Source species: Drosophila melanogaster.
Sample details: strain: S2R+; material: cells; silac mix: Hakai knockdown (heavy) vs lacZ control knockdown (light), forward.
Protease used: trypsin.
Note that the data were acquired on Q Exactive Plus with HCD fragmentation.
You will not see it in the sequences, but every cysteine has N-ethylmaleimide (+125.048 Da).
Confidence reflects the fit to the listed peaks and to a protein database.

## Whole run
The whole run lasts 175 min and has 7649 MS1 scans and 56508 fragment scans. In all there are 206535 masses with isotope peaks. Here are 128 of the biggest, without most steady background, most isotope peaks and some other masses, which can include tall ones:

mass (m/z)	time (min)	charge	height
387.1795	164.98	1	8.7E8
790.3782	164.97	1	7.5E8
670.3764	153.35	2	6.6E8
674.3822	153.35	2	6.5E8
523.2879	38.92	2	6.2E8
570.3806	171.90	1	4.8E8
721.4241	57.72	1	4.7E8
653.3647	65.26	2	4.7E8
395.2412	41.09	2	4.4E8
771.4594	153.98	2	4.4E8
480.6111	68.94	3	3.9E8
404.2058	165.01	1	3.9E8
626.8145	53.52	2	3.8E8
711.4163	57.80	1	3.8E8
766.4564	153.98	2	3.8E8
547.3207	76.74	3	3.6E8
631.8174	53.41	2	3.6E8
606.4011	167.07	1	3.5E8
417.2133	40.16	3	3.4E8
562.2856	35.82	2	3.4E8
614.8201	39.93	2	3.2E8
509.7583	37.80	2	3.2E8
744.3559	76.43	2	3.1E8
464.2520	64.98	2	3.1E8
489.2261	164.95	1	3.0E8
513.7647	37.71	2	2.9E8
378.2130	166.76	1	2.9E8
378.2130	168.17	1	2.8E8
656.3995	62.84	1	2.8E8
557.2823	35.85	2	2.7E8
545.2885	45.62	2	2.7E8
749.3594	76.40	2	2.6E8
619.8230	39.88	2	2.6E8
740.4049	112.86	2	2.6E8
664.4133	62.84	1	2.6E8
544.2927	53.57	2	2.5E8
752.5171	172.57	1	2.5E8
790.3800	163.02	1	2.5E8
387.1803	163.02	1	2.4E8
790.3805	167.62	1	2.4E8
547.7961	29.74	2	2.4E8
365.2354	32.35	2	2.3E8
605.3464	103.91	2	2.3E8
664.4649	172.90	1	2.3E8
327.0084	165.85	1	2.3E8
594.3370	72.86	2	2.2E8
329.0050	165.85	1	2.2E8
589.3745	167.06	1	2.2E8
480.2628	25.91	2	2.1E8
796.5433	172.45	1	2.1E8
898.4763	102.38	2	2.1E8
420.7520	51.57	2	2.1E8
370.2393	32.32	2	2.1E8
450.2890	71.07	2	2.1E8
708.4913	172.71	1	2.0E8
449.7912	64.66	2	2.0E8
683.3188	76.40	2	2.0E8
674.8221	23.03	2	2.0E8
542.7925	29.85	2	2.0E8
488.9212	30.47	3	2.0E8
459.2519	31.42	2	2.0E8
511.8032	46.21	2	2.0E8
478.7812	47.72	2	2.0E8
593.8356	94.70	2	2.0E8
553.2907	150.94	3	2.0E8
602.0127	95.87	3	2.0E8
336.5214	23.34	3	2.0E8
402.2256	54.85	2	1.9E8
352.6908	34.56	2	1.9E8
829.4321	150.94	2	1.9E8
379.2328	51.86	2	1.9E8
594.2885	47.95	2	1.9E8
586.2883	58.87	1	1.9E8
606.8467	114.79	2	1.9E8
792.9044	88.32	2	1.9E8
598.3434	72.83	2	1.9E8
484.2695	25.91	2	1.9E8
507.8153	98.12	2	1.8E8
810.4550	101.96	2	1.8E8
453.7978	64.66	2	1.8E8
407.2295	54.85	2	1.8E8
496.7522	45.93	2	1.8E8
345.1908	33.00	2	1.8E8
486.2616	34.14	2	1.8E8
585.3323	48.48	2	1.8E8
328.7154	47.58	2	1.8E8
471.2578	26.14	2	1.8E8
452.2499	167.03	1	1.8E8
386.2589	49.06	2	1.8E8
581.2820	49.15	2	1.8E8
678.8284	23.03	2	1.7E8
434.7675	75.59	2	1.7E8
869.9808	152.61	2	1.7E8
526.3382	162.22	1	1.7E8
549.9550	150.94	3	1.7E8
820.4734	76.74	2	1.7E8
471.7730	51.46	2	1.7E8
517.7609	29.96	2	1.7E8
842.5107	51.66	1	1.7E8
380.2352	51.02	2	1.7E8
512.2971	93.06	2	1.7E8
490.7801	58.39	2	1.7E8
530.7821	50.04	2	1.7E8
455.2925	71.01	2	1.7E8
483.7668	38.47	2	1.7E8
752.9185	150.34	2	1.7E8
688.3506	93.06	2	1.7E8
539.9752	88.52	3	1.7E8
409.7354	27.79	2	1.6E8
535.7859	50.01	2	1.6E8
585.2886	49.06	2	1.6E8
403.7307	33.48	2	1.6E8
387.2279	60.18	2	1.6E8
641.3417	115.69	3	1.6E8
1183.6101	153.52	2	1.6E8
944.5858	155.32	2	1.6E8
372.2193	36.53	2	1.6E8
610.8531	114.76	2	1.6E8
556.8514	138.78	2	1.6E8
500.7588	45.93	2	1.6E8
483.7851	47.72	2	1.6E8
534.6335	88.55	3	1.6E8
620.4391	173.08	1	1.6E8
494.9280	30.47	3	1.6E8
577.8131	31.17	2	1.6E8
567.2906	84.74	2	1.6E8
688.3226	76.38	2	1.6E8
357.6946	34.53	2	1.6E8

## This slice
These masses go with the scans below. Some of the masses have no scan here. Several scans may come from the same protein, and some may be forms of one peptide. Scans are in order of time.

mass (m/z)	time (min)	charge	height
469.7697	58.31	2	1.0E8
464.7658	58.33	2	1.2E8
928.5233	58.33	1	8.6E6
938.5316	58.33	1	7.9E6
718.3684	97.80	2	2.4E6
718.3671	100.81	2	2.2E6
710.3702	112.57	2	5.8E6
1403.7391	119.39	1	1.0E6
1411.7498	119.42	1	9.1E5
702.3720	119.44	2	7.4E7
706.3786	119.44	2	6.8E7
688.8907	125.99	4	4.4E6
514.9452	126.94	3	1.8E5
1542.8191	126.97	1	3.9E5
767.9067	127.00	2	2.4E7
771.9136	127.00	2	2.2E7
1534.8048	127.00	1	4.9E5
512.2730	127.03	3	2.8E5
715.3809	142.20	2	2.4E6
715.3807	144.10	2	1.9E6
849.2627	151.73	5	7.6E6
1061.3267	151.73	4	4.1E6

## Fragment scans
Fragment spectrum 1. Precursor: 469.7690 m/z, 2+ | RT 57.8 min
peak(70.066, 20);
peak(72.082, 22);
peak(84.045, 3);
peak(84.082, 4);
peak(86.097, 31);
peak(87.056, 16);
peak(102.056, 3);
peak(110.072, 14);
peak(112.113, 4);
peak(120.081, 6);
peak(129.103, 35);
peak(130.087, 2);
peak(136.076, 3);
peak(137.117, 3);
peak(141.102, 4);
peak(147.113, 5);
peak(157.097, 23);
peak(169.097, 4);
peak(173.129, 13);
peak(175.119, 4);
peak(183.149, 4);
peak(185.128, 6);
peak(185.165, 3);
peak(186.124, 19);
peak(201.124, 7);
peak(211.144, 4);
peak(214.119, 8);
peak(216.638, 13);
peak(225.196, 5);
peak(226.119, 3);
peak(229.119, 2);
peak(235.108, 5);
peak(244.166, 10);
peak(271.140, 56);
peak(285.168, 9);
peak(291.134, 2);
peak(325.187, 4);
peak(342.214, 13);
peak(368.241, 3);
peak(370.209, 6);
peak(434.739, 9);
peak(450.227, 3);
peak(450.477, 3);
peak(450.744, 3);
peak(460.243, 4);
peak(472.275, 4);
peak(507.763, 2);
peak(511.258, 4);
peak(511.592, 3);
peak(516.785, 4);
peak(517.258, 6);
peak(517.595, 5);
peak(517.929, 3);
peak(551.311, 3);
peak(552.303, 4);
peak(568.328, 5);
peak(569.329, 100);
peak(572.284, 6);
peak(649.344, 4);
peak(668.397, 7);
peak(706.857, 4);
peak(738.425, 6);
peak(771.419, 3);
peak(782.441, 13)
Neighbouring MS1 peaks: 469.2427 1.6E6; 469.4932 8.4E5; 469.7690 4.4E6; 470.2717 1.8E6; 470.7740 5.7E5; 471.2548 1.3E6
Peak labels: Imm-P = 70.07 | Imm-V = 72.08 | Imm-L/I = 86.10 | Imm-N = 87.06 | a2 = 129.10 | b2 = 157.10 | internal-SL-CO = 173.13 | y1 = 185.13 | internal-VN-CO = 186.12 | internal-SL = 201.12 | internal-VN = 214.12 | b3 = 271.14 | y5 2+ = 285.17 | a4 = 342.21 | b4 = 370.21 | y4 = 472.28 | y5-NH3 = 552.30 | y5 = 569.33 | y6 = 668.40 | y7 = 782.44
Candidates, best first: {"GVNVPSLSR(+10.01)": "99%"}
Protein: V-type proton ATPase catalytic subunit A isoform 2 (Vha68-2, Q27331)

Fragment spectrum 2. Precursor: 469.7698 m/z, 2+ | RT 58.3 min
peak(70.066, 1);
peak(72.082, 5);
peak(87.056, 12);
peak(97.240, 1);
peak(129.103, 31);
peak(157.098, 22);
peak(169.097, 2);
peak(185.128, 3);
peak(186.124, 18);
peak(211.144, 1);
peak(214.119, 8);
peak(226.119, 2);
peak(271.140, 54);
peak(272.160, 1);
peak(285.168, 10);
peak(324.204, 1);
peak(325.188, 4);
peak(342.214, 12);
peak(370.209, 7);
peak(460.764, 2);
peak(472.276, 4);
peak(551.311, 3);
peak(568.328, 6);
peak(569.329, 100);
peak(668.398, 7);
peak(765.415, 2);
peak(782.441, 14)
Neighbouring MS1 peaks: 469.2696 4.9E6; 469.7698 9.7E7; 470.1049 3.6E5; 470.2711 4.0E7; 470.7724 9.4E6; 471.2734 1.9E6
The same precursor as scan 1 and at about the same time. Recurring here: that scan's b3, b4, y1, y4, y5, y5 2+, y6 and y7.
Peak labels: Imm-P = 70.07 | Imm-V = 72.08 | Imm-N = 87.06 | a2 = 129.10 | b2 = 157.10 | y1 = 185.13 | internal-VN-CO = 186.12 | internal-VN = 214.12 | b3 = 271.14 | y2 = 272.16 | y5 2+ = 285.17 | a4 = 342.21 | b4 = 370.21 | precursor-H2O 2+ = 460.76 | y4 = 472.28 | y5 = 569.33 | y6 = 668.40 | y7-NH3 = 765.42 | y7 = 782.44
Candidates, best first: {"GVNVPSLSR(+10.01)": "99%"}
Protein: V-type proton ATPase catalytic subunit A isoform 2 (Vha68-2, Q27331)

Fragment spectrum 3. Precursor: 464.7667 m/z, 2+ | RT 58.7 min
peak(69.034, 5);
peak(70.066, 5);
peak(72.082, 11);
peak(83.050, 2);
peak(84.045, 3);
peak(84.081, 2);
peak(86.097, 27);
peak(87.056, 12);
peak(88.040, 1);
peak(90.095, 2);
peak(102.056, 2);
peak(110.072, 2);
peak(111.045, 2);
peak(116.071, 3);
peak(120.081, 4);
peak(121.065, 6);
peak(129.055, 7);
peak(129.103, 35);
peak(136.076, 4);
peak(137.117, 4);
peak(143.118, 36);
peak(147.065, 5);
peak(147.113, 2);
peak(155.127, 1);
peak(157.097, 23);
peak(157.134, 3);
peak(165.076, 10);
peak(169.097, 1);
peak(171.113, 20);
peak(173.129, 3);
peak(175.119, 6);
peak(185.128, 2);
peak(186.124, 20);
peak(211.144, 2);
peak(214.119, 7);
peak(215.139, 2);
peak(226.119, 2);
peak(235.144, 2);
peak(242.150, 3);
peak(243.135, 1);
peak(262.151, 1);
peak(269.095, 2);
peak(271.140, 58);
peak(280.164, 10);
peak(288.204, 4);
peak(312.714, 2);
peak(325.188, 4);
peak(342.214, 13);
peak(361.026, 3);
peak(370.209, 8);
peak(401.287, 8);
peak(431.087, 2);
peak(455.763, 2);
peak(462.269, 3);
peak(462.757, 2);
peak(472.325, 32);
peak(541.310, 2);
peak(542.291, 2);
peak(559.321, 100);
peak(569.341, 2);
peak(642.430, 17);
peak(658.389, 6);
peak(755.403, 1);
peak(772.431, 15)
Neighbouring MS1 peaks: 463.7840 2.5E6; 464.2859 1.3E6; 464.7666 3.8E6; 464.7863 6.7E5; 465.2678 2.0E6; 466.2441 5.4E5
Relative to scan 1, this peptide measures about 10.00 Da lighter. Shared peaks include scan 1's b2, b3 and b4. Shifted by that mass, divided by the ion's charge: scan 1's y1 to 175.12, y4 to 462.27, y5 to 559.32, y5 2+ to 280.16, y6 to 658.39.
Peak labels: Imm-P = 70.07 | Imm-V = 72.08 | Imm-L/I = 86.10 | Imm-N = 87.06 | a2 = 129.10 | b2 = 157.10 | y1 = 175.12 | internal-VN-CO = 186.12 | internal-VN = 214.12 | y2 = 262.15 | b3 = 271.14 | y5 2+ = 280.16 | a4 = 342.21 | b4 = 370.21 | precursor-H2O 2+ = 455.76 | y4 = 462.27 | y5-H2O = 541.31 | y5-NH3 = 542.29 | y5 = 559.32 | y6 = 658.39 | y7-NH3 = 755.40 | y7 = 772.43
Candidates, best first: {"GVNVPSLSR": "99%"}
Protein: V-type proton ATPase catalytic subunit A isoform 2 (Vha68-2, Q27331)

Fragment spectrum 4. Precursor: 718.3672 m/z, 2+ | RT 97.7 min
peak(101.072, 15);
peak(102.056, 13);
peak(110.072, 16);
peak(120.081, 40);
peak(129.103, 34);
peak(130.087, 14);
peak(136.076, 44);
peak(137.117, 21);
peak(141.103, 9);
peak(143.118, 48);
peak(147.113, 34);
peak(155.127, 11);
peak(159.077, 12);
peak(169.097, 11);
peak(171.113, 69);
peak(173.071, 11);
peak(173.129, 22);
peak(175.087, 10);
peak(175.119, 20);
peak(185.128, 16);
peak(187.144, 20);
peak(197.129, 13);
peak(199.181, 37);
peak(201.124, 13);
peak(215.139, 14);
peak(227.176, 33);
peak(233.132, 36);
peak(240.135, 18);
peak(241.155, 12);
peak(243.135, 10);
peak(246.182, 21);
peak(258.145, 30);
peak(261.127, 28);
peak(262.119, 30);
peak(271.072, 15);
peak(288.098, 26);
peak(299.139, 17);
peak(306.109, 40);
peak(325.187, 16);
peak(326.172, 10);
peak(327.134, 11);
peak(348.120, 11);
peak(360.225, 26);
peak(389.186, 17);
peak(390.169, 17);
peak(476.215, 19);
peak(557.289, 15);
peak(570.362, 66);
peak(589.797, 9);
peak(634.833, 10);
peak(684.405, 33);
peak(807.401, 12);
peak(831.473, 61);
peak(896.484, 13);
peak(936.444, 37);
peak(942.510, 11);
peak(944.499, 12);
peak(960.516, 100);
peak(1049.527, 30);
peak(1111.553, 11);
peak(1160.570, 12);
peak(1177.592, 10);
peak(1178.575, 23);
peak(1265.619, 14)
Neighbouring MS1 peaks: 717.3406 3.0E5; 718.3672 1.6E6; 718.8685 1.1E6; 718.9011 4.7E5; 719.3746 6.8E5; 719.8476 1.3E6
Peak labels: Imm-E = 102.06 | Imm-F = 120.08 | y1-H2O = 129.10 | y1-NH3 = 130.09 | a2 = 143.12 | y1 = 147.11 | internal-AS = 159.08 | b2 = 171.11 | b3-H2O = 240.14 | y2 = 246.18 | b3 = 258.15 | internal-FN = 262.12 | internal-SW(+31.99)-H2O = 288.10 | internal-SW(+31.99) = 306.11 | internal-NPL = 325.19 | internal-W(+31.99)E = 348.12 | y3 = 360.23 | b4 = 476.22 | y5 = 570.36 | y9 2+ = 589.80 | y6 = 684.41 | y7 = 831.47 | y8-H2O = 942.51 | y8 = 960.52 | y9-H2O = 1160.57 | y9 = 1178.58 | y10 = 1265.62
Candidates, best first: {"VASW(+31.99)EFNPLNVK": "90%"}
Protein: V-type proton ATPase catalytic subunit A isoform 2 (Vha68-2, Q27331)

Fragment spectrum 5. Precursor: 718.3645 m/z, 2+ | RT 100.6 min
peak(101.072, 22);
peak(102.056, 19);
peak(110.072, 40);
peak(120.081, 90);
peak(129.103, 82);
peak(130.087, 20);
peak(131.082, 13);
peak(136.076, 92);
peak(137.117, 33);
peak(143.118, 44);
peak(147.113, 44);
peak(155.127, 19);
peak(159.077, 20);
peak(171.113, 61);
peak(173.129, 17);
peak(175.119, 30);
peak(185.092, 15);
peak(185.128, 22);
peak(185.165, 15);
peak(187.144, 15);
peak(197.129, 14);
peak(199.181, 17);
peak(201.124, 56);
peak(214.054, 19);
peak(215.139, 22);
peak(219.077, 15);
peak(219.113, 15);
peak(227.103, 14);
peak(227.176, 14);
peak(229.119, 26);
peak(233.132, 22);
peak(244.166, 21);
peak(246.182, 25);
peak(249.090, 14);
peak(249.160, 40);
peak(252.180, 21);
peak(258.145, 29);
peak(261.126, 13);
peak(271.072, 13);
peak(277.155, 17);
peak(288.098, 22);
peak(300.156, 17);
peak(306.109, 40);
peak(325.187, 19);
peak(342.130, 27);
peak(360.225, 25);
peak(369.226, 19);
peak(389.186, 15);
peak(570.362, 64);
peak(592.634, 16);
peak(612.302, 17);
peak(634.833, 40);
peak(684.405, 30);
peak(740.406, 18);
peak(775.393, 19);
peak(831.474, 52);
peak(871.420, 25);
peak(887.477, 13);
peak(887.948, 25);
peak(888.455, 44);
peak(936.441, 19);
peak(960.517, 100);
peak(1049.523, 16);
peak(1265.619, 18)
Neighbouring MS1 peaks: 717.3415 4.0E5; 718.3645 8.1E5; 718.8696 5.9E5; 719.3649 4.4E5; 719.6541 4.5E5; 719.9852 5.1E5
The same precursor as scan 4, but 3 min later. The peaks in common include scan 4's y1, y2, y3, y5, y6, y7, y8 and y10.
Peak labels: Imm-E = 102.06 | Imm-F = 120.08 | y1-H2O = 129.10 | y1-NH3 = 130.09 | a2 = 143.12 | y1 = 147.11 | b2 = 171.11 | y2 = 246.18 | b3 = 258.15 | internal-NPL = 325.19 | y3 = 360.23 | y5 = 570.36 | y6 = 684.41 | y7 = 831.47 | y8 = 960.52 | y10 = 1265.62
Candidates, best first: {"VASW(+31.99)EFNPLNVK": "90%"}
Protein: V-type proton ATPase catalytic subunit A isoform 2 (Vha68-2, Q27331)

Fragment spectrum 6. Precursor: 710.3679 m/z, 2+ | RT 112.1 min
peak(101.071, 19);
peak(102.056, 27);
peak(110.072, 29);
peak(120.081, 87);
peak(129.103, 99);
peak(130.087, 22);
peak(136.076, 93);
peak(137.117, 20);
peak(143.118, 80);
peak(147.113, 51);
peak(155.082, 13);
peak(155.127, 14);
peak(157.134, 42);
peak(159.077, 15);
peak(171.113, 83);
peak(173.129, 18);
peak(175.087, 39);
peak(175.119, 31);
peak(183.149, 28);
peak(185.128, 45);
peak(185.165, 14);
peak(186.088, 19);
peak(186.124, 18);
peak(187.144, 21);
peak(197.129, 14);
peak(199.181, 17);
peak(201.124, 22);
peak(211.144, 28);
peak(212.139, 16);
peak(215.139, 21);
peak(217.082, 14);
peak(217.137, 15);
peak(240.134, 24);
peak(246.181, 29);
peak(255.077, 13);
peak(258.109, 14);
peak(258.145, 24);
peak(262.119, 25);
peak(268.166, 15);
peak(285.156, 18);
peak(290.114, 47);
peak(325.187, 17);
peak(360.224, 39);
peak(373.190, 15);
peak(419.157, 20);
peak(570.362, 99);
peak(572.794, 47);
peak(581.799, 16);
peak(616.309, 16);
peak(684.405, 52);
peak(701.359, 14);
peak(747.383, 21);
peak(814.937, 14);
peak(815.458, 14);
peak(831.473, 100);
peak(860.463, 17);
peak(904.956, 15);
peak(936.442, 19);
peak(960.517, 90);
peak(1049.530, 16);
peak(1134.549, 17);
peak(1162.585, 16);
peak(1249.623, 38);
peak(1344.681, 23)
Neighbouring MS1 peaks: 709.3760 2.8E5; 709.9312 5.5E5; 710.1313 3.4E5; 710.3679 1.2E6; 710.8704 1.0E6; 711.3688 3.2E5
Against scan 5, this peptide measures about 15.99 Da lighter. Shared peaks include scan 5's b3, y1, y2, y3, y5, y6, y7 and y8. Moved by the same mass: scan 5's y10 to 1249.62.
Peak labels: Imm-E = 102.06 | Imm-F = 120.08 | y1-H2O = 129.10 | y1-NH3 = 130.09 | a2 = 143.12 | y1 = 147.11 | internal-AS = 159.08 | b2 = 171.11 | internal-PL-CO = 183.15 | internal-PL = 211.14 | b3-H2O = 240.13 | y2 = 246.18 | b3 = 258.15 | internal-FN = 262.12 | internal-SW(+15.99) = 290.11 | internal-NPL = 325.19 | y3 = 360.22 | internal-SW(+15.99)E = 419.16 | y5 = 570.36 | y9-H2O 2+ = 572.79 | y9 2+ = 581.80 | y10-H2O 2+ = 616.31 | y6 = 684.41 | precursor-H2O 2+ = 701.36 | y7 = 831.47 | y8 = 960.52 | y9 = 1162.59 | y10 = 1249.62
Candidates, best first: {"VASW(+15.99)EFNPLNVK": "90%"}
Protein: V-type proton ATPase catalytic subunit A isoform 2 (Vha68-2, Q27331)

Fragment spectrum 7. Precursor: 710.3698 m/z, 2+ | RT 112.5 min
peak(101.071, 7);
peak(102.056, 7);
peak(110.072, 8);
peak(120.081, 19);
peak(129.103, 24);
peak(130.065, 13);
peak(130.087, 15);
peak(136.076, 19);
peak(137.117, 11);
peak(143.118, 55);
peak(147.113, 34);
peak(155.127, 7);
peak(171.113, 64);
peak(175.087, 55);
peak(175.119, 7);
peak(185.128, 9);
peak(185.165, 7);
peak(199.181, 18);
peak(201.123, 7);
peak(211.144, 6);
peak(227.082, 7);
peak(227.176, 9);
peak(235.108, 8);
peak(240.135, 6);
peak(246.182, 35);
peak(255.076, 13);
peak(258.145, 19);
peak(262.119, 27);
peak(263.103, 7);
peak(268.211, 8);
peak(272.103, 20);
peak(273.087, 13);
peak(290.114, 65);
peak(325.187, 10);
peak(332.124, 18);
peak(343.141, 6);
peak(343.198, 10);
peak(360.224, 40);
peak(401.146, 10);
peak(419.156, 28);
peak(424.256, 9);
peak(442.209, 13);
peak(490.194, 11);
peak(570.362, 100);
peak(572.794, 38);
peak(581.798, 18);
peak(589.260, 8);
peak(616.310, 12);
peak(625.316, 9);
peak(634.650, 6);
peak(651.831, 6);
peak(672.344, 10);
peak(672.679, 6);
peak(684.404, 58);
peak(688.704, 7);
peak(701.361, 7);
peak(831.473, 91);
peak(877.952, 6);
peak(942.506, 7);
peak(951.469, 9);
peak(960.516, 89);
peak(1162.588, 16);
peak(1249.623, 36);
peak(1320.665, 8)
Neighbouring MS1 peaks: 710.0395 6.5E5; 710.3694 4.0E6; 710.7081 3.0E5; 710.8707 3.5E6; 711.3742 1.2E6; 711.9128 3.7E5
The same precursor as scan 6 and at about the same time. The peaks in common include that scan's y3, y5, y6, y7, y8, y9, y9 2+ and y10.
Peak labels: Imm-E = 102.06 | Imm-F = 120.08 | y1-H2O = 129.10 | y1-NH3 = 130.09 | a2 = 143.12 | y1 = 147.11 | b2 = 171.11 | internal-PL = 211.14 | b3-H2O = 240.14 | y2 = 246.18 | b3 = 258.15 | internal-FN = 262.12 | internal-SW(+15.99)-H2O = 272.10 | internal-SW(+15.99) = 290.11 | internal-NPL = 325.19 | internal-W(+15.99)E = 332.12 | y3-NH3 = 343.20 | y3 = 360.22 | internal-SW(+15.99)E-H2O = 401.15 | internal-SW(+15.99)E = 419.16 | internal-PLNV = 424.26 | b4-H2O = 442.21 | internal-ASW(+15.99)E = 490.19 | y5 = 570.36 | y9-H2O 2+ = 572.79 | y9 2+ = 581.80 | b5 = 589.26 | y10-H2O 2+ = 616.31 | y10 2+ = 625.32 | y11-H2O 2+ = 651.83 | y6 = 684.40 | precursor-H2O 2+ = 701.36 | y7 = 831.47 | y8-H2O = 942.51 | y8 = 960.52 | y9 = 1162.59 | y10 = 1249.62 | y11 = 1320.67
Candidates, best first: {"VASW(+15.99)EFNPLNVK": "90%"}
Protein: V-type proton ATPase catalytic subunit A isoform 2 (Vha68-2, Q27331)

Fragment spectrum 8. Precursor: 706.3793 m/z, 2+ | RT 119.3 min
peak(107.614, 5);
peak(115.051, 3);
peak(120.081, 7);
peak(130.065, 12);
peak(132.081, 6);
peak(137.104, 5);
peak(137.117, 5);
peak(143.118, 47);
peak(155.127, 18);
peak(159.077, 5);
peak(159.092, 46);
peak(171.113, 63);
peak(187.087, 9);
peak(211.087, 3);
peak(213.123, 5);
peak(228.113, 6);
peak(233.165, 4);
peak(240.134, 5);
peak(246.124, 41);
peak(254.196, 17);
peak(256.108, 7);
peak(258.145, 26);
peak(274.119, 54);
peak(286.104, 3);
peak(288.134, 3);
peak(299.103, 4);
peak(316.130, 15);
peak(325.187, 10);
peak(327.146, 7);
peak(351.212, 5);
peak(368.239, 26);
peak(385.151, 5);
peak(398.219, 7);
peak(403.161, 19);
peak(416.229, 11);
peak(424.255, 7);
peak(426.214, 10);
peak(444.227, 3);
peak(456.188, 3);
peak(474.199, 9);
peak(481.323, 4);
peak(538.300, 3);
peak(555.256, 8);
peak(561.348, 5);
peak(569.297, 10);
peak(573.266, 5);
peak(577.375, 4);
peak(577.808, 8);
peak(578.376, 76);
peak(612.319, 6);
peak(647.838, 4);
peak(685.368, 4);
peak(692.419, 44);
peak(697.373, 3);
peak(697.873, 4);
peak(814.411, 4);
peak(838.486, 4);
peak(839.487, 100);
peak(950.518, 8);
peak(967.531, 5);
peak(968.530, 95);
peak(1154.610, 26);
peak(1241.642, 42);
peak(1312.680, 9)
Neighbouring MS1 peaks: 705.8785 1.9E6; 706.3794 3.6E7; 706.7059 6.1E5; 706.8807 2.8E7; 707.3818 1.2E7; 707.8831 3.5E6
Compared with scan 6, this peptide measures about 7.98 Da lighter. The peaks in common include scan 6's b2 and b3. Moved by the same mass, divided by the ion's charge: that scan's y9 to 1154.61, y9 2+ to 577.81, y10 to 1241.64.
Peak labels: Imm-F = 120.08 | y1-H2O = 137.12 | a2 = 143.12 | y1 = 155.13 | internal-AS = 159.08 | Imm-W = 159.09 | b2 = 171.11 | b3-H2O = 240.13 | internal-SW-CO = 246.12 | y2 = 254.20 | internal-SW-H2O = 256.11 | b3 = 258.15 | internal-SW = 274.12 | internal-WE-CO = 288.13 | internal-WE = 316.13 | internal-NPL = 325.19 | y3-NH3 = 351.21 | y3 = 368.24 | internal-SWE-H2O = 385.15 | internal-SWE = 403.16 | a4 = 416.23 | internal-PLNV = 424.26 | b4-H2O = 426.21 | b4 = 444.23 | internal-ASWE = 474.20 | y4 = 481.32 | b5-H2O = 555.26 | y5-NH3 = 561.35 | y9-NH3 2+ = 569.30 | b5 = 573.27 | y9 2+ = 577.81 | y5 = 578.38 | y10-H2O 2+ = 612.32 | y11-H2O 2+ = 647.84 | y6 = 692.42 | precursor-H2O 2+ = 697.37 | precursor-H2O 2+ iso1 = 697.87 | y7 = 839.49 | y8-H2O = 950.52 | y8 = 968.53 | y9 = 1154.61 | y10 = 1241.64 | y11 = 1312.68
Candidates, best first: {"VASWEFNPLNVK(+8.01)": "99%"}
Protein: V-type proton ATPase catalytic subunit A isoform 2 (Vha68-2, Q27331)

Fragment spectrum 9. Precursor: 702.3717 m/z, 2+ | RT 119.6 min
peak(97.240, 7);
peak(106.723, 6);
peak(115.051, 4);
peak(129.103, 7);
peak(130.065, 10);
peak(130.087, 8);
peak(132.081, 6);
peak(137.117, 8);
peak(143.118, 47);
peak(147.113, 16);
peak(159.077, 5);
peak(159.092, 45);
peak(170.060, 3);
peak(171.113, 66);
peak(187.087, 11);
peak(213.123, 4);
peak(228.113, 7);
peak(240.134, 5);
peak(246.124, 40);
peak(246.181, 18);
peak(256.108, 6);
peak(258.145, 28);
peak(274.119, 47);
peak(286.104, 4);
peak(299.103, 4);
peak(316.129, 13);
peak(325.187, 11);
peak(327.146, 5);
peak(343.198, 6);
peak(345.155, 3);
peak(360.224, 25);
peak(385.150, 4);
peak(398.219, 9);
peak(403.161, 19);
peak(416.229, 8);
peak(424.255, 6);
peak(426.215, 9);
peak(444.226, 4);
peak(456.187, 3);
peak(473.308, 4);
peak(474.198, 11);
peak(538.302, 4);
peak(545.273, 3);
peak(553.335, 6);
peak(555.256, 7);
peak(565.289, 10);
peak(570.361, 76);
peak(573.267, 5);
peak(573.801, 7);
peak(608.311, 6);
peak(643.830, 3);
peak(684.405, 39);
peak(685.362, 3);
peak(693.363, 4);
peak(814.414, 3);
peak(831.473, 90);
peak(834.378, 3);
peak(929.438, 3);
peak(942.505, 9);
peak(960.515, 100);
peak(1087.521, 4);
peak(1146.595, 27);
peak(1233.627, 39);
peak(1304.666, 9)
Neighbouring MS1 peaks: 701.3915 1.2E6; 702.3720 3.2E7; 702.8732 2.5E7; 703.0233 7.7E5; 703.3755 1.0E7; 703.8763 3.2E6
Against scan 8, the neutral mass is about 8.02 Da lighter. Recurring here: scan 8's b2, b3, b4 and b5. Moved by the same mass: that scan's y1 to 147.11, y2 to 246.18, y3 to 360.22, y4 to 473.31, y5 to 570.36.
Peak labels: y1-H2O = 129.10 | y1-NH3 = 130.09 | a2 = 143.12 | y1 = 147.11 | internal-AS = 159.08 | Imm-W = 159.09 | b2 = 171.11 | b3-H2O = 240.13 | internal-SW-CO = 246.12 | y2 = 246.18 | internal-SW-H2O = 256.11 | b3 = 258.15 | internal-SW = 274.12 | internal-WE = 316.13 | internal-NPL = 325.19 | internal-ASW-H2O = 327.15 | y3-NH3 = 343.20 | internal-ASW = 345.16 | y3 = 360.22 | internal-SWE-H2O = 385.15 | internal-SWE = 403.16 | a4 = 416.23 | internal-PLNV = 424.26 | b4-H2O = 426.22 | b4 = 444.23 | y4 = 473.31 | internal-ASWE = 474.20 | a5 = 545.27 | y5-NH3 = 553.34 | b5-H2O = 555.26 | y9-NH3 2+ = 565.29 | y5 = 570.36 | b5 = 573.27 | y9 2+ = 573.80 | y10-H2O 2+ = 608.31 | y11-H2O 2+ = 643.83 | y6 = 684.41 | precursor-H2O 2+ = 693.36 | y7 = 831.47 | b7 = 834.38 | y8-H2O = 942.51 | y8 = 960.52 | y9 = 1146.60 | y10 = 1233.63 | y11 = 1304.67
Candidates, best first: {"VASWEFNPLNVK": "99%"}
Protein: V-type proton ATPase catalytic subunit A isoform 2 (Vha68-2, Q27331)

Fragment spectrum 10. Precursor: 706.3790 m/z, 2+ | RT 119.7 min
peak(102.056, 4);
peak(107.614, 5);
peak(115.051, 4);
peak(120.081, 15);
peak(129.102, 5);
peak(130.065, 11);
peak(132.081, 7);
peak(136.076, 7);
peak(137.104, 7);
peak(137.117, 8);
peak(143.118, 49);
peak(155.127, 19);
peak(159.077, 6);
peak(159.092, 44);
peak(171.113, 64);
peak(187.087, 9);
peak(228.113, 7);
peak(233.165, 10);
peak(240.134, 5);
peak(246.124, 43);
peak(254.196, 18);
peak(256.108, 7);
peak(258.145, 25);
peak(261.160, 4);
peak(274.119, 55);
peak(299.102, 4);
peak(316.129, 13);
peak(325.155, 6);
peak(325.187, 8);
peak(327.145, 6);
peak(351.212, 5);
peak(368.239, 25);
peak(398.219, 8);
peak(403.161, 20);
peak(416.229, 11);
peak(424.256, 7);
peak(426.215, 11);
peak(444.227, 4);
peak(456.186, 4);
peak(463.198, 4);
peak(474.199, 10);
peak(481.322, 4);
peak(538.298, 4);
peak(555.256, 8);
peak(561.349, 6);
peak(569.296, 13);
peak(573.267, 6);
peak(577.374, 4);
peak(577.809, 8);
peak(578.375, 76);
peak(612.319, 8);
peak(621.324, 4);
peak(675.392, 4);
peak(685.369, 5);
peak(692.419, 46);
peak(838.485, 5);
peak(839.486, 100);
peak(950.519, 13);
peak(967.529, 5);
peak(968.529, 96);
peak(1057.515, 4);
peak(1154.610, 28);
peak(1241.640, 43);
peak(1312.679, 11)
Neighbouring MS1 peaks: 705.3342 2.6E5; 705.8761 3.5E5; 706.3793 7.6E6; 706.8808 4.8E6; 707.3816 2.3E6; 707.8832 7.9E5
The same precursor as scan 8 and at about the same time. Shared peaks include scan 8's y5, y6, y7, y8, y9, y9 2+, y10 and y11.
Peak labels: Imm-E = 102.06 | Imm-F = 120.08 | y1-H2O = 137.12 | a2 = 143.12 | y1 = 155.13 | internal-AS = 159.08 | Imm-W = 159.09 | b2 = 171.11 | b3-H2O = 240.13 | internal-SW-CO = 246.12 | y2 = 254.20 | internal-SW-H2O = 256.11 | b3 = 258.15 | internal-SW = 274.12 | internal-WE = 316.13 | internal-NPL = 325.19 | y3-NH3 = 351.21 | y3 = 368.24 | internal-SWE = 403.16 | a4 = 416.23 | internal-PLNV = 424.26 | b4-H2O = 426.22 | b4 = 444.23 | internal-WEF = 463.20 | internal-ASWE = 474.20 | y4 = 481.32 | b5-H2O = 555.26 | y5-NH3 = 561.35 | y9-NH3 2+ = 569.30 | b5 = 573.27 | y9 2+ = 577.81 | y5 = 578.38 | y10-H2O 2+ = 612.32 | y10 2+ = 621.32 | y6-NH3 = 675.39 | y6 = 692.42 | y7 = 839.49 | y8-H2O = 950.52 | y8 = 968.53 | y9 = 1154.61 | y10 = 1241.64 | y11 = 1312.68
Candidates, best first: {"VASWEFNPLNVK(+8.01)": "99%"}
Protein: V-type proton ATPase catalytic subunit A isoform 2 (Vha68-2, Q27331)

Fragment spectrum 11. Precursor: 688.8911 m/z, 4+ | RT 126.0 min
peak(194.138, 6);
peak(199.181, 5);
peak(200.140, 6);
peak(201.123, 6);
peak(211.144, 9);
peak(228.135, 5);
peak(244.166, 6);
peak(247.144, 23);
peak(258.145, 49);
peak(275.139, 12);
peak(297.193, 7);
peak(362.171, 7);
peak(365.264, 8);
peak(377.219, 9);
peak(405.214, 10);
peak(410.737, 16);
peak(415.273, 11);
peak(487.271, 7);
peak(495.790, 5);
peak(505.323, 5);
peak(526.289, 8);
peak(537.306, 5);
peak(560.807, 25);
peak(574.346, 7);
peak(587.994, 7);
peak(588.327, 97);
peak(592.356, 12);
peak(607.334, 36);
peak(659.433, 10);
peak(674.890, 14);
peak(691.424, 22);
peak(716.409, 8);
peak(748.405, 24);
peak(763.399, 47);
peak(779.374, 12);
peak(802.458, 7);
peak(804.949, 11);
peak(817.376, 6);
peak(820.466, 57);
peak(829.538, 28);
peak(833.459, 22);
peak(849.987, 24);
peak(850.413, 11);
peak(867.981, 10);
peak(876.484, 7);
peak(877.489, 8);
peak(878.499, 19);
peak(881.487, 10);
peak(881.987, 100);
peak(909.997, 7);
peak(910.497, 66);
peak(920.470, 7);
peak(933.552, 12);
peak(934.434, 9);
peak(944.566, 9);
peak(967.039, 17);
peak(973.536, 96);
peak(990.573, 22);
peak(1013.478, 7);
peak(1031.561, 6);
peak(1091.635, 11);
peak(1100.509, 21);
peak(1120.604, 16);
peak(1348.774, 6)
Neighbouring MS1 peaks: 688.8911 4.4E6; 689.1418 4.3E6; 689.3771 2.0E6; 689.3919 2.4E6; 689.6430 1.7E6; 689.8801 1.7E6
Peak labels: internal-GK(+8.01) = 194.14 | internal-LS = 201.12 | internal-PL = 211.14 | internal-GSI = 258.15 | y3 = 365.26 | internal-GSIF = 405.21 | b8 2+ = 410.74 | y7 2+ = 415.27 | b10-NH3 2+ = 487.27 | b10 2+ = 495.79 | b5 = 505.32 | internal-PLSVE = 526.29 | b6-H2O = 574.35 | y16 3+ = 588.33 | b6 = 592.36 | y17 3+ = 607.33 | y5 = 659.43 | y12 2+ = 674.89 | b7 = 691.42 | y13-CH4SO 2+ = 716.41 | y13 2+ = 748.41 | b8-H2O = 802.46 | y14 2+ = 804.95 | b8 = 820.47 | y7 = 829.54 | y15 2+ = 833.46 | y16-CH4SO 2+ = 849.99 | y17-CH4SO 2+ = 878.50 | y16 2+ = 881.99 | y17 2+ = 910.50 | b9 = 933.55 | y8 = 944.57 | y18 2+ = 967.04 | b10 = 990.57 | y19 2+ = 1031.56 | y9 = 1091.64 | y12 = 1348.77
Candidates, best first: {"TGK(+8.01)PLSVELGPGIM(+15.99)GSIFDGIQR(+10.01)PLK(+8.01)": "99%"}
Protein: V-type proton ATPase catalytic subunit A isoform 2 (Vha68-2, Q27331)

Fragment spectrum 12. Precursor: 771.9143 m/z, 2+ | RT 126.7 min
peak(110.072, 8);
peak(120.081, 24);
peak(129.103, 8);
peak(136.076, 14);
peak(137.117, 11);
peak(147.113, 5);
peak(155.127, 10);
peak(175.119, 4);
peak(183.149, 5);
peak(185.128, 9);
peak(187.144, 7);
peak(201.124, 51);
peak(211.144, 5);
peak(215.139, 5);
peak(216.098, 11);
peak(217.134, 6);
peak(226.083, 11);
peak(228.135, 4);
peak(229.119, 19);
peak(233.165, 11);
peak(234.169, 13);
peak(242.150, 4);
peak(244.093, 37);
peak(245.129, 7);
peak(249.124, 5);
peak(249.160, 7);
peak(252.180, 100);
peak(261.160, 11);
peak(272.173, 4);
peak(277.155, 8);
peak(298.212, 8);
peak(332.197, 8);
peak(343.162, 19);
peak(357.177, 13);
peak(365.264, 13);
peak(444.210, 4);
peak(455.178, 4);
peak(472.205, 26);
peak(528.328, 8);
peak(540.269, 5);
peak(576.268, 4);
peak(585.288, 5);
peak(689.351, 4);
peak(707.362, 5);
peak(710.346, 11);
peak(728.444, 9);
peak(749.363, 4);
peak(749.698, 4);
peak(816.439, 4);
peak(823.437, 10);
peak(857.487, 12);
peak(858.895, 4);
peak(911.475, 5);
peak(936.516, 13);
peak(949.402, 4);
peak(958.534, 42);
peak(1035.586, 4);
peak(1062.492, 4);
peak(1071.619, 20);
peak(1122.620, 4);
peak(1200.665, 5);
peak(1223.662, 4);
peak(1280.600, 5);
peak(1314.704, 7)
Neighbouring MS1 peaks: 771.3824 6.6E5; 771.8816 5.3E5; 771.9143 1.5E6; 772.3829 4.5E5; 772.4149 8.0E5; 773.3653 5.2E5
Peak labels: Imm-Y = 136.08 | y1-H2O = 137.12 | y1 = 155.13 | internal-IP-CO = 183.15 | internal-LT-CO = 187.14 | a2 = 201.12 | internal-IP = 211.14 | internal-LT = 215.14 | internal-NE-CO = 216.10 | internal-NE-H2O = 226.08 | internal-IN = 228.14 | b2 = 229.12 | y2-H2O = 234.17 | internal-NE = 244.09 | internal-IY-CO = 249.16 | y2 = 252.18 | internal-IY = 277.16 | b3 = 343.16 | internal-INE = 357.18 | y3 = 365.26 | a4 = 444.21 | b4-NH3 = 455.18 | b4 = 472.21 | y4 = 528.33 | b5 = 585.29 | y6 = 728.44 | y7 = 857.49 | y8 = 958.53 | y9 = 1071.62 | y10 = 1200.67 | y11 = 1314.70
Candidates, best first: {"DINELTESIYIPK(+8.01)": "99%"}
Protein: V-type proton ATPase catalytic subunit A isoform 2 (Vha68-2, Q27331)

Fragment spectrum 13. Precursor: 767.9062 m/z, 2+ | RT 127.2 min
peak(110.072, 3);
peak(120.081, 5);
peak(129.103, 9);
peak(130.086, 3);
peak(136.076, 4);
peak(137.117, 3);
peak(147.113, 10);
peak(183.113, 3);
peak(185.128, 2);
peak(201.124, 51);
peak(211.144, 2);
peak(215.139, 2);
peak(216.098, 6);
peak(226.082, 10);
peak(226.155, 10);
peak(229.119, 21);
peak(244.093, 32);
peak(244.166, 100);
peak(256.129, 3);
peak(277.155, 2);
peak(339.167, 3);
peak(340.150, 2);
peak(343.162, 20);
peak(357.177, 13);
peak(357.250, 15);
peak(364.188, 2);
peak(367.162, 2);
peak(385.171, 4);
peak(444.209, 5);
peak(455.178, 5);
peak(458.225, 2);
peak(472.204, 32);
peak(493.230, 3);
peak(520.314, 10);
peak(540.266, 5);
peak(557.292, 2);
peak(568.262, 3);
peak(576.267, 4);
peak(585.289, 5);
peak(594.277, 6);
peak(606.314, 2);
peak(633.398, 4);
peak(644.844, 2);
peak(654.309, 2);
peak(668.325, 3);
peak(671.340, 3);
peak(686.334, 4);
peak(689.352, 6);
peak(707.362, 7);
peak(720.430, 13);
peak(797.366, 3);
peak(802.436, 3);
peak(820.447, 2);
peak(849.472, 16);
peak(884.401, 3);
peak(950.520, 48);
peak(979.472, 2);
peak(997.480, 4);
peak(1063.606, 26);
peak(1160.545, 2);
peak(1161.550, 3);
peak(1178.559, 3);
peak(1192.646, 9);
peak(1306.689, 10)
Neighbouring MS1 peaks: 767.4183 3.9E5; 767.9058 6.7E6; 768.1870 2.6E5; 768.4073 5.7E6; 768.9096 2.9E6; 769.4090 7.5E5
Relative to scan 12, the neutral mass is about 8.02 Da lighter. Recurring here: scan 12's b2, b3, b4 and b5. Moved by the same mass: that scan's y1 to 147.11, y2 to 244.17, y3 to 357.25, y4 to 520.31, y6 to 720.43.
Peak labels: y1-H2O = 129.10 | y1-NH3 = 130.09 | Imm-Y = 136.08 | y1 = 147.11 | a2 = 201.12 | internal-IP = 211.14 | internal-LT = 215.14 | internal-NE-CO = 216.10 | internal-NE-H2O = 226.08 | y2-H2O = 226.16 | b2 = 229.12 | internal-NE = 244.09 | y2 = 244.17 | internal-IY = 277.16 | internal-INE-H2O = 339.17 | b3 = 343.16 | internal-INE = 357.18 | y3 = 357.25 | internal-SIY = 364.19 | a4 = 444.21 | b4-NH3 = 455.18 | internal-NELT = 458.23 | b4 = 472.20 | internal-ESIY = 493.23 | y4 = 520.31 | a5 = 557.29 | b5-NH3 = 568.26 | b5 = 585.29 | y5 = 633.40 | y11-H2O 2+ = 644.84 | b6-H2O = 668.33 | b6 = 686.33 | y6 = 720.43 | b7-H2O = 797.37 | y7 = 849.47 | b8-H2O = 884.40 | y8 = 950.52 | b9-H2O = 997.48 | y9 = 1063.61 | b10-H2O = 1160.55 | b10-H2O iso1 = 1161.55 | b10 = 1178.56 | y10 = 1192.65 | y11 = 1306.69
Candidates, best first: {"DINELTESIYIPK": "99%"}
Protein: V-type proton ATPase catalytic subunit A isoform 2 (Vha68-2, Q27331)

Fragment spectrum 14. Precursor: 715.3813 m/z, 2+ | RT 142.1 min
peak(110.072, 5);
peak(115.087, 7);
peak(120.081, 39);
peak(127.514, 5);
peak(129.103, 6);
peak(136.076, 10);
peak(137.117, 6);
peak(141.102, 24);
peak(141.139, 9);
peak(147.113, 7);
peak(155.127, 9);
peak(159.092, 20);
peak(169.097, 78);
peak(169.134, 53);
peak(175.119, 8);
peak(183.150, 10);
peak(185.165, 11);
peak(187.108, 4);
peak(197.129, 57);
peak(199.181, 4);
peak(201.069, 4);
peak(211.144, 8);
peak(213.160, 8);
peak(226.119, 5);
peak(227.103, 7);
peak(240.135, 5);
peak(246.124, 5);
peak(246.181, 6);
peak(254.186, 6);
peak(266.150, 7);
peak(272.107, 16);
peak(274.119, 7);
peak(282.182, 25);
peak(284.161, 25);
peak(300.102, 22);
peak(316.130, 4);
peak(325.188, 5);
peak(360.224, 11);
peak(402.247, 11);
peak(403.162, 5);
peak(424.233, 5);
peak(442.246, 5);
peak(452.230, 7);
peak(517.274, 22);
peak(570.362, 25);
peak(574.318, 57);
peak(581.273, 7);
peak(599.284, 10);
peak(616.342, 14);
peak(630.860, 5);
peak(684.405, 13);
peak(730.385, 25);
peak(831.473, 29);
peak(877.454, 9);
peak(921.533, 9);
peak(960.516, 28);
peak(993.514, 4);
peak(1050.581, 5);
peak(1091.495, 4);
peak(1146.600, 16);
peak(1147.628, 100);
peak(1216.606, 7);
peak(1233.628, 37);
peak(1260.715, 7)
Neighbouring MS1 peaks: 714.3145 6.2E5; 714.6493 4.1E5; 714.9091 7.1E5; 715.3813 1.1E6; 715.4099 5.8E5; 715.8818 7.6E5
Compared with scan 9, the neutral mass is about 26.02 Da heavier. Shared peaks include that scan's y2, y3, y5, y6, y7, y8, y9 and y10. Moved by the same mass: scan 9's b2 to 197.13, b3 to 284.16, b5 to 599.28.
Peak labels: Imm-F = 120.08 | y1-H2O = 129.10 | y1 = 147.11 | Imm-W = 159.09 | a2 = 169.13 | b2 = 197.13 | y2 = 246.18 | b3-H2O = 266.15 | b3 = 284.16 | internal-NPL = 325.19 | y3 = 360.22 | internal-SWE = 403.16 | b4-H2O = 452.23 | y5 = 570.36 | b5-H2O = 581.27 | b5 = 599.28 | y6 = 684.41 | y7 = 831.47 | y8 = 960.52 | y9 = 1146.60 | y10-NH3 = 1216.61 | y10 = 1233.63
Candidates, best first: {"(+26.02)-VASWEFNPLNVK": "75%"}
Protein: V-type proton ATPase catalytic subunit A isoform 2 (Vha68-2, Q27331), if the peptide is right

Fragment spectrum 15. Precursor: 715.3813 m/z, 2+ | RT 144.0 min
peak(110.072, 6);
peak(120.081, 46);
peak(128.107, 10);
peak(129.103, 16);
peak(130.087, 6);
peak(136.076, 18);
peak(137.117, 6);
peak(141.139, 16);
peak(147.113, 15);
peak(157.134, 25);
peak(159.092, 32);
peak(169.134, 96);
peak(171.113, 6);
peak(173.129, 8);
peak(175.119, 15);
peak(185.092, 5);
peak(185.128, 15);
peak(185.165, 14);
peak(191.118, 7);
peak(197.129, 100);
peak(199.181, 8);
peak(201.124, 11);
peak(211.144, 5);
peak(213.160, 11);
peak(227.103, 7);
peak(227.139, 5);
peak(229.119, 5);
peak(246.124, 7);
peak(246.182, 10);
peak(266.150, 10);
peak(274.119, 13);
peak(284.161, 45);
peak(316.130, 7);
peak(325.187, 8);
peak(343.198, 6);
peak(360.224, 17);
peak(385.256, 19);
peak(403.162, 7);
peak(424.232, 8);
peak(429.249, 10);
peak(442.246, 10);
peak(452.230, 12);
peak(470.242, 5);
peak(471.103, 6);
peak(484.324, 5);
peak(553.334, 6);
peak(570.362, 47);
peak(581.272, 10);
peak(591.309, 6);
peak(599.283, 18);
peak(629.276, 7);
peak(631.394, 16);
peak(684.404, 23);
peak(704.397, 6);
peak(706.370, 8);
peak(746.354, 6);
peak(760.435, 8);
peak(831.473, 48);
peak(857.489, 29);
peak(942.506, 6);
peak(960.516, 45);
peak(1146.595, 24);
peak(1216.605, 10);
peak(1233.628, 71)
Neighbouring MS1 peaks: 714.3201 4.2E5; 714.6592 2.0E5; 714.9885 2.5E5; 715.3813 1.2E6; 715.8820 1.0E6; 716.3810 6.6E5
Relative to scan 9, this peptide measures about 26.02 Da heavier. Recurring here: that scan's y2, y3, y5, y6, y7, y8, y9 and y10. Moved by the same mass: scan 9's b2 to 197.13, b3 to 284.16, b4 to 470.24, b5 to 599.28.
Peak labels: Imm-F = 120.08 | y1-H2O = 129.10 | y1-NH3 = 130.09 | y1 = 147.11 | Imm-W = 159.09 | a2 = 169.13 | b2 = 197.13 | internal-PL = 211.14 | internal-SW-CO = 246.12 | y2 = 246.18 | b3-H2O = 266.15 | internal-SW = 274.12 | b3 = 284.16 | internal-WE = 316.13 | internal-NPL = 325.19 | y3-NH3 = 343.20 | y3 = 360.22 | internal-SWE = 403.16 | a4 = 442.25 | b4-H2O = 452.23 | b4 = 470.24 | y5-NH3 = 553.33 | y5 = 570.36 | b5-H2O = 581.27 | b5 = 599.28 | y6 = 684.40 | precursor-H2O 2+ = 706.37 | b6 = 746.35 | y7 = 831.47 | y8-H2O = 942.51 | y8 = 960.52 | y9 = 1146.60 | y10-NH3 = 1216.61 | y10 = 1233.63
Candidates, best first: {"(+26.02)-VASWEFNPLNVK": "85%"}
Protein: V-type proton ATPase catalytic subunit A isoform 2 (Vha68-2, Q27331)

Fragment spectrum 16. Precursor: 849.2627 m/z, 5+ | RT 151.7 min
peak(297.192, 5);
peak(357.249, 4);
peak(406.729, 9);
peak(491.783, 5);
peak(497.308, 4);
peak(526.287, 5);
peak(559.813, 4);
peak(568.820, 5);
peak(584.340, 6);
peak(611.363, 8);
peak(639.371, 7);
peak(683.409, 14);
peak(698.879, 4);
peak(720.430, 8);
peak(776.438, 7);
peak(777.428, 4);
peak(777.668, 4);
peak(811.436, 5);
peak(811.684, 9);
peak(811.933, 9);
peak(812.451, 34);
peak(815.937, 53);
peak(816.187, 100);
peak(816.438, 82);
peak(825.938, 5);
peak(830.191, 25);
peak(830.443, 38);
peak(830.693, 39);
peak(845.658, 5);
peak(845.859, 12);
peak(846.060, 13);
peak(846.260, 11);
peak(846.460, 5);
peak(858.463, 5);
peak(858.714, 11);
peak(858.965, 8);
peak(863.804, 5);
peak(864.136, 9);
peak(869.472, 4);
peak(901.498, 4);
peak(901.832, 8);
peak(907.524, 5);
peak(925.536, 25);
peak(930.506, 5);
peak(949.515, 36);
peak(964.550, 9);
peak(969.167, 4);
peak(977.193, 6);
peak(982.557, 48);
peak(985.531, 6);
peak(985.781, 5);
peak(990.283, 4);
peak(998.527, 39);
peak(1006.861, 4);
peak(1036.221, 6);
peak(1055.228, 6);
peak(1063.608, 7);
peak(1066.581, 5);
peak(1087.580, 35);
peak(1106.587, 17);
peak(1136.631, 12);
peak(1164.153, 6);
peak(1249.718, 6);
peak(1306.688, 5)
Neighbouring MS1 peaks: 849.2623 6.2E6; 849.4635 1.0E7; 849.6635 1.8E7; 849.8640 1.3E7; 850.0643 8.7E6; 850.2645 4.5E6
Against scan 13, this peptide measures about 2707.48 Da heavier. Shared peaks include that scan's y3, y6, y9 and y11.
Peak labels: y3 = 357.25 | b8 2+ = 406.73 | b10 2+ = 491.78 | b5 = 497.31 | internal-PLSVE = 526.29 | b12-H2O 2+ = 559.81 | b12 2+ = 568.82 | b6 = 584.34 | internal-PLSVEL = 639.37 | b7 = 683.41 | b14 2+ = 698.88 | y6 = 720.43 | y20 3+ = 776.44 | b8 = 812.45 | precursor-H2O 5+ = 845.66 | precursor-NH3 5+ = 845.86 | precursor-NH3 5+ iso1 = 846.06 | precursor-NH3 5+ iso2 = 846.26 | precursor-NH3 5+ iso3 = 846.46 | y22 3+ = 863.80 | y22 3+ iso1 = 864.14 | y23 3+ = 901.50 | y23 3+ iso1 = 901.83 | b9-H2O = 907.52 | b9 = 925.54 | y24 3+ = 930.51 | y25 3+ = 949.52 | b10-H2O = 964.55 | b10 = 982.56 | y26 3+ = 998.53 | y27 3+ = 1036.22 | y28 3+ = 1055.23 | y9 = 1063.61 | y29 3+ = 1087.58 | y30 3+ = 1106.59 | b12 = 1136.63 | y20 2+ = 1164.15 | b13 = 1249.72 | y11 = 1306.69
Candidates, best first: {"TGKPLSVELGPGIM(+15.99)GSIFDGIQRPLKDINELTESIYIPK": "90%"}
Protein: V-type proton ATPase catalytic subunit A isoform 2 (Vha68-2, Q27331)

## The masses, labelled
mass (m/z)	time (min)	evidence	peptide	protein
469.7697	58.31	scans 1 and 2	GVNVPSLSR(+10.01)	Vha68-2
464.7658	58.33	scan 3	GVNVPSLSR	Vha68-2
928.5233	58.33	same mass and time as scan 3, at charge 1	GVNVPSLSR	Vha68-2
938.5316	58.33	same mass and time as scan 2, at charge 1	GVNVPSLSR(+10.01)	Vha68-2
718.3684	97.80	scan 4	VASW(+31.99)EFNPLNVK	Vha68-2
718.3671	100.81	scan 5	VASW(+31.99)EFNPLNVK	Vha68-2
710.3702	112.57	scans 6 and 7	VASW(+15.99)EFNPLNVK	Vha68-2
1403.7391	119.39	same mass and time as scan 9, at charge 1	VASWEFNPLNVK	Vha68-2
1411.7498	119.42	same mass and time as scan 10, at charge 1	VASWEFNPLNVK(+8.01)	Vha68-2
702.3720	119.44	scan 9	VASWEFNPLNVK	Vha68-2
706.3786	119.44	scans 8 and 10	VASWEFNPLNVK(+8.01)	Vha68-2
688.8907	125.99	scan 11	TGK(+8.01)PLSVELGPGIM(+15.99)GSIFDGIQR(+10.01)PLK(+8.01)	Vha68-2
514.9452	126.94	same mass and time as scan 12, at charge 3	DINELTESIYIPK(+8.01)	Vha68-2
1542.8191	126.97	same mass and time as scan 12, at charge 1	DINELTESIYIPK(+8.01)	Vha68-2
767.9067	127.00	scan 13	DINELTESIYIPK	Vha68-2
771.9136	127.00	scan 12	DINELTESIYIPK(+8.01)	Vha68-2
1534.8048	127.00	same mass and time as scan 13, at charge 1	DINELTESIYIPK	Vha68-2
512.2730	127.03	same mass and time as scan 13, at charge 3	DINELTESIYIPK	Vha68-2
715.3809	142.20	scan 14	(+26.02)-VASWEFNPLNVK (uncertain)	Vha68-2, if the peptide is right
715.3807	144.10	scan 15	(+26.02)-VASWEFNPLNVK	Vha68-2
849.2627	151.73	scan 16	TGKPLSVELGPGIM(+15.99)GSIFDGIQRPLKDINELTESIYIPK	Vha68-2
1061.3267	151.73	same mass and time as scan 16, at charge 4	TGKPLSVELGPGIM(+15.99)GSIFDGIQRPLKDINELTESIYIPK	Vha68-2

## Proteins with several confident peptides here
- Scans 1, 2, 3, 4, 5, 6, 7, 8, 9, 10, 11, 12, 13, 15 and 16: 5 peptides of V-type proton ATPase catalytic subunit A isoform 2 (Vha68-2, Q27331). These scans cover residues 80-139 of its 614 residues. Scan 14 may belong here too.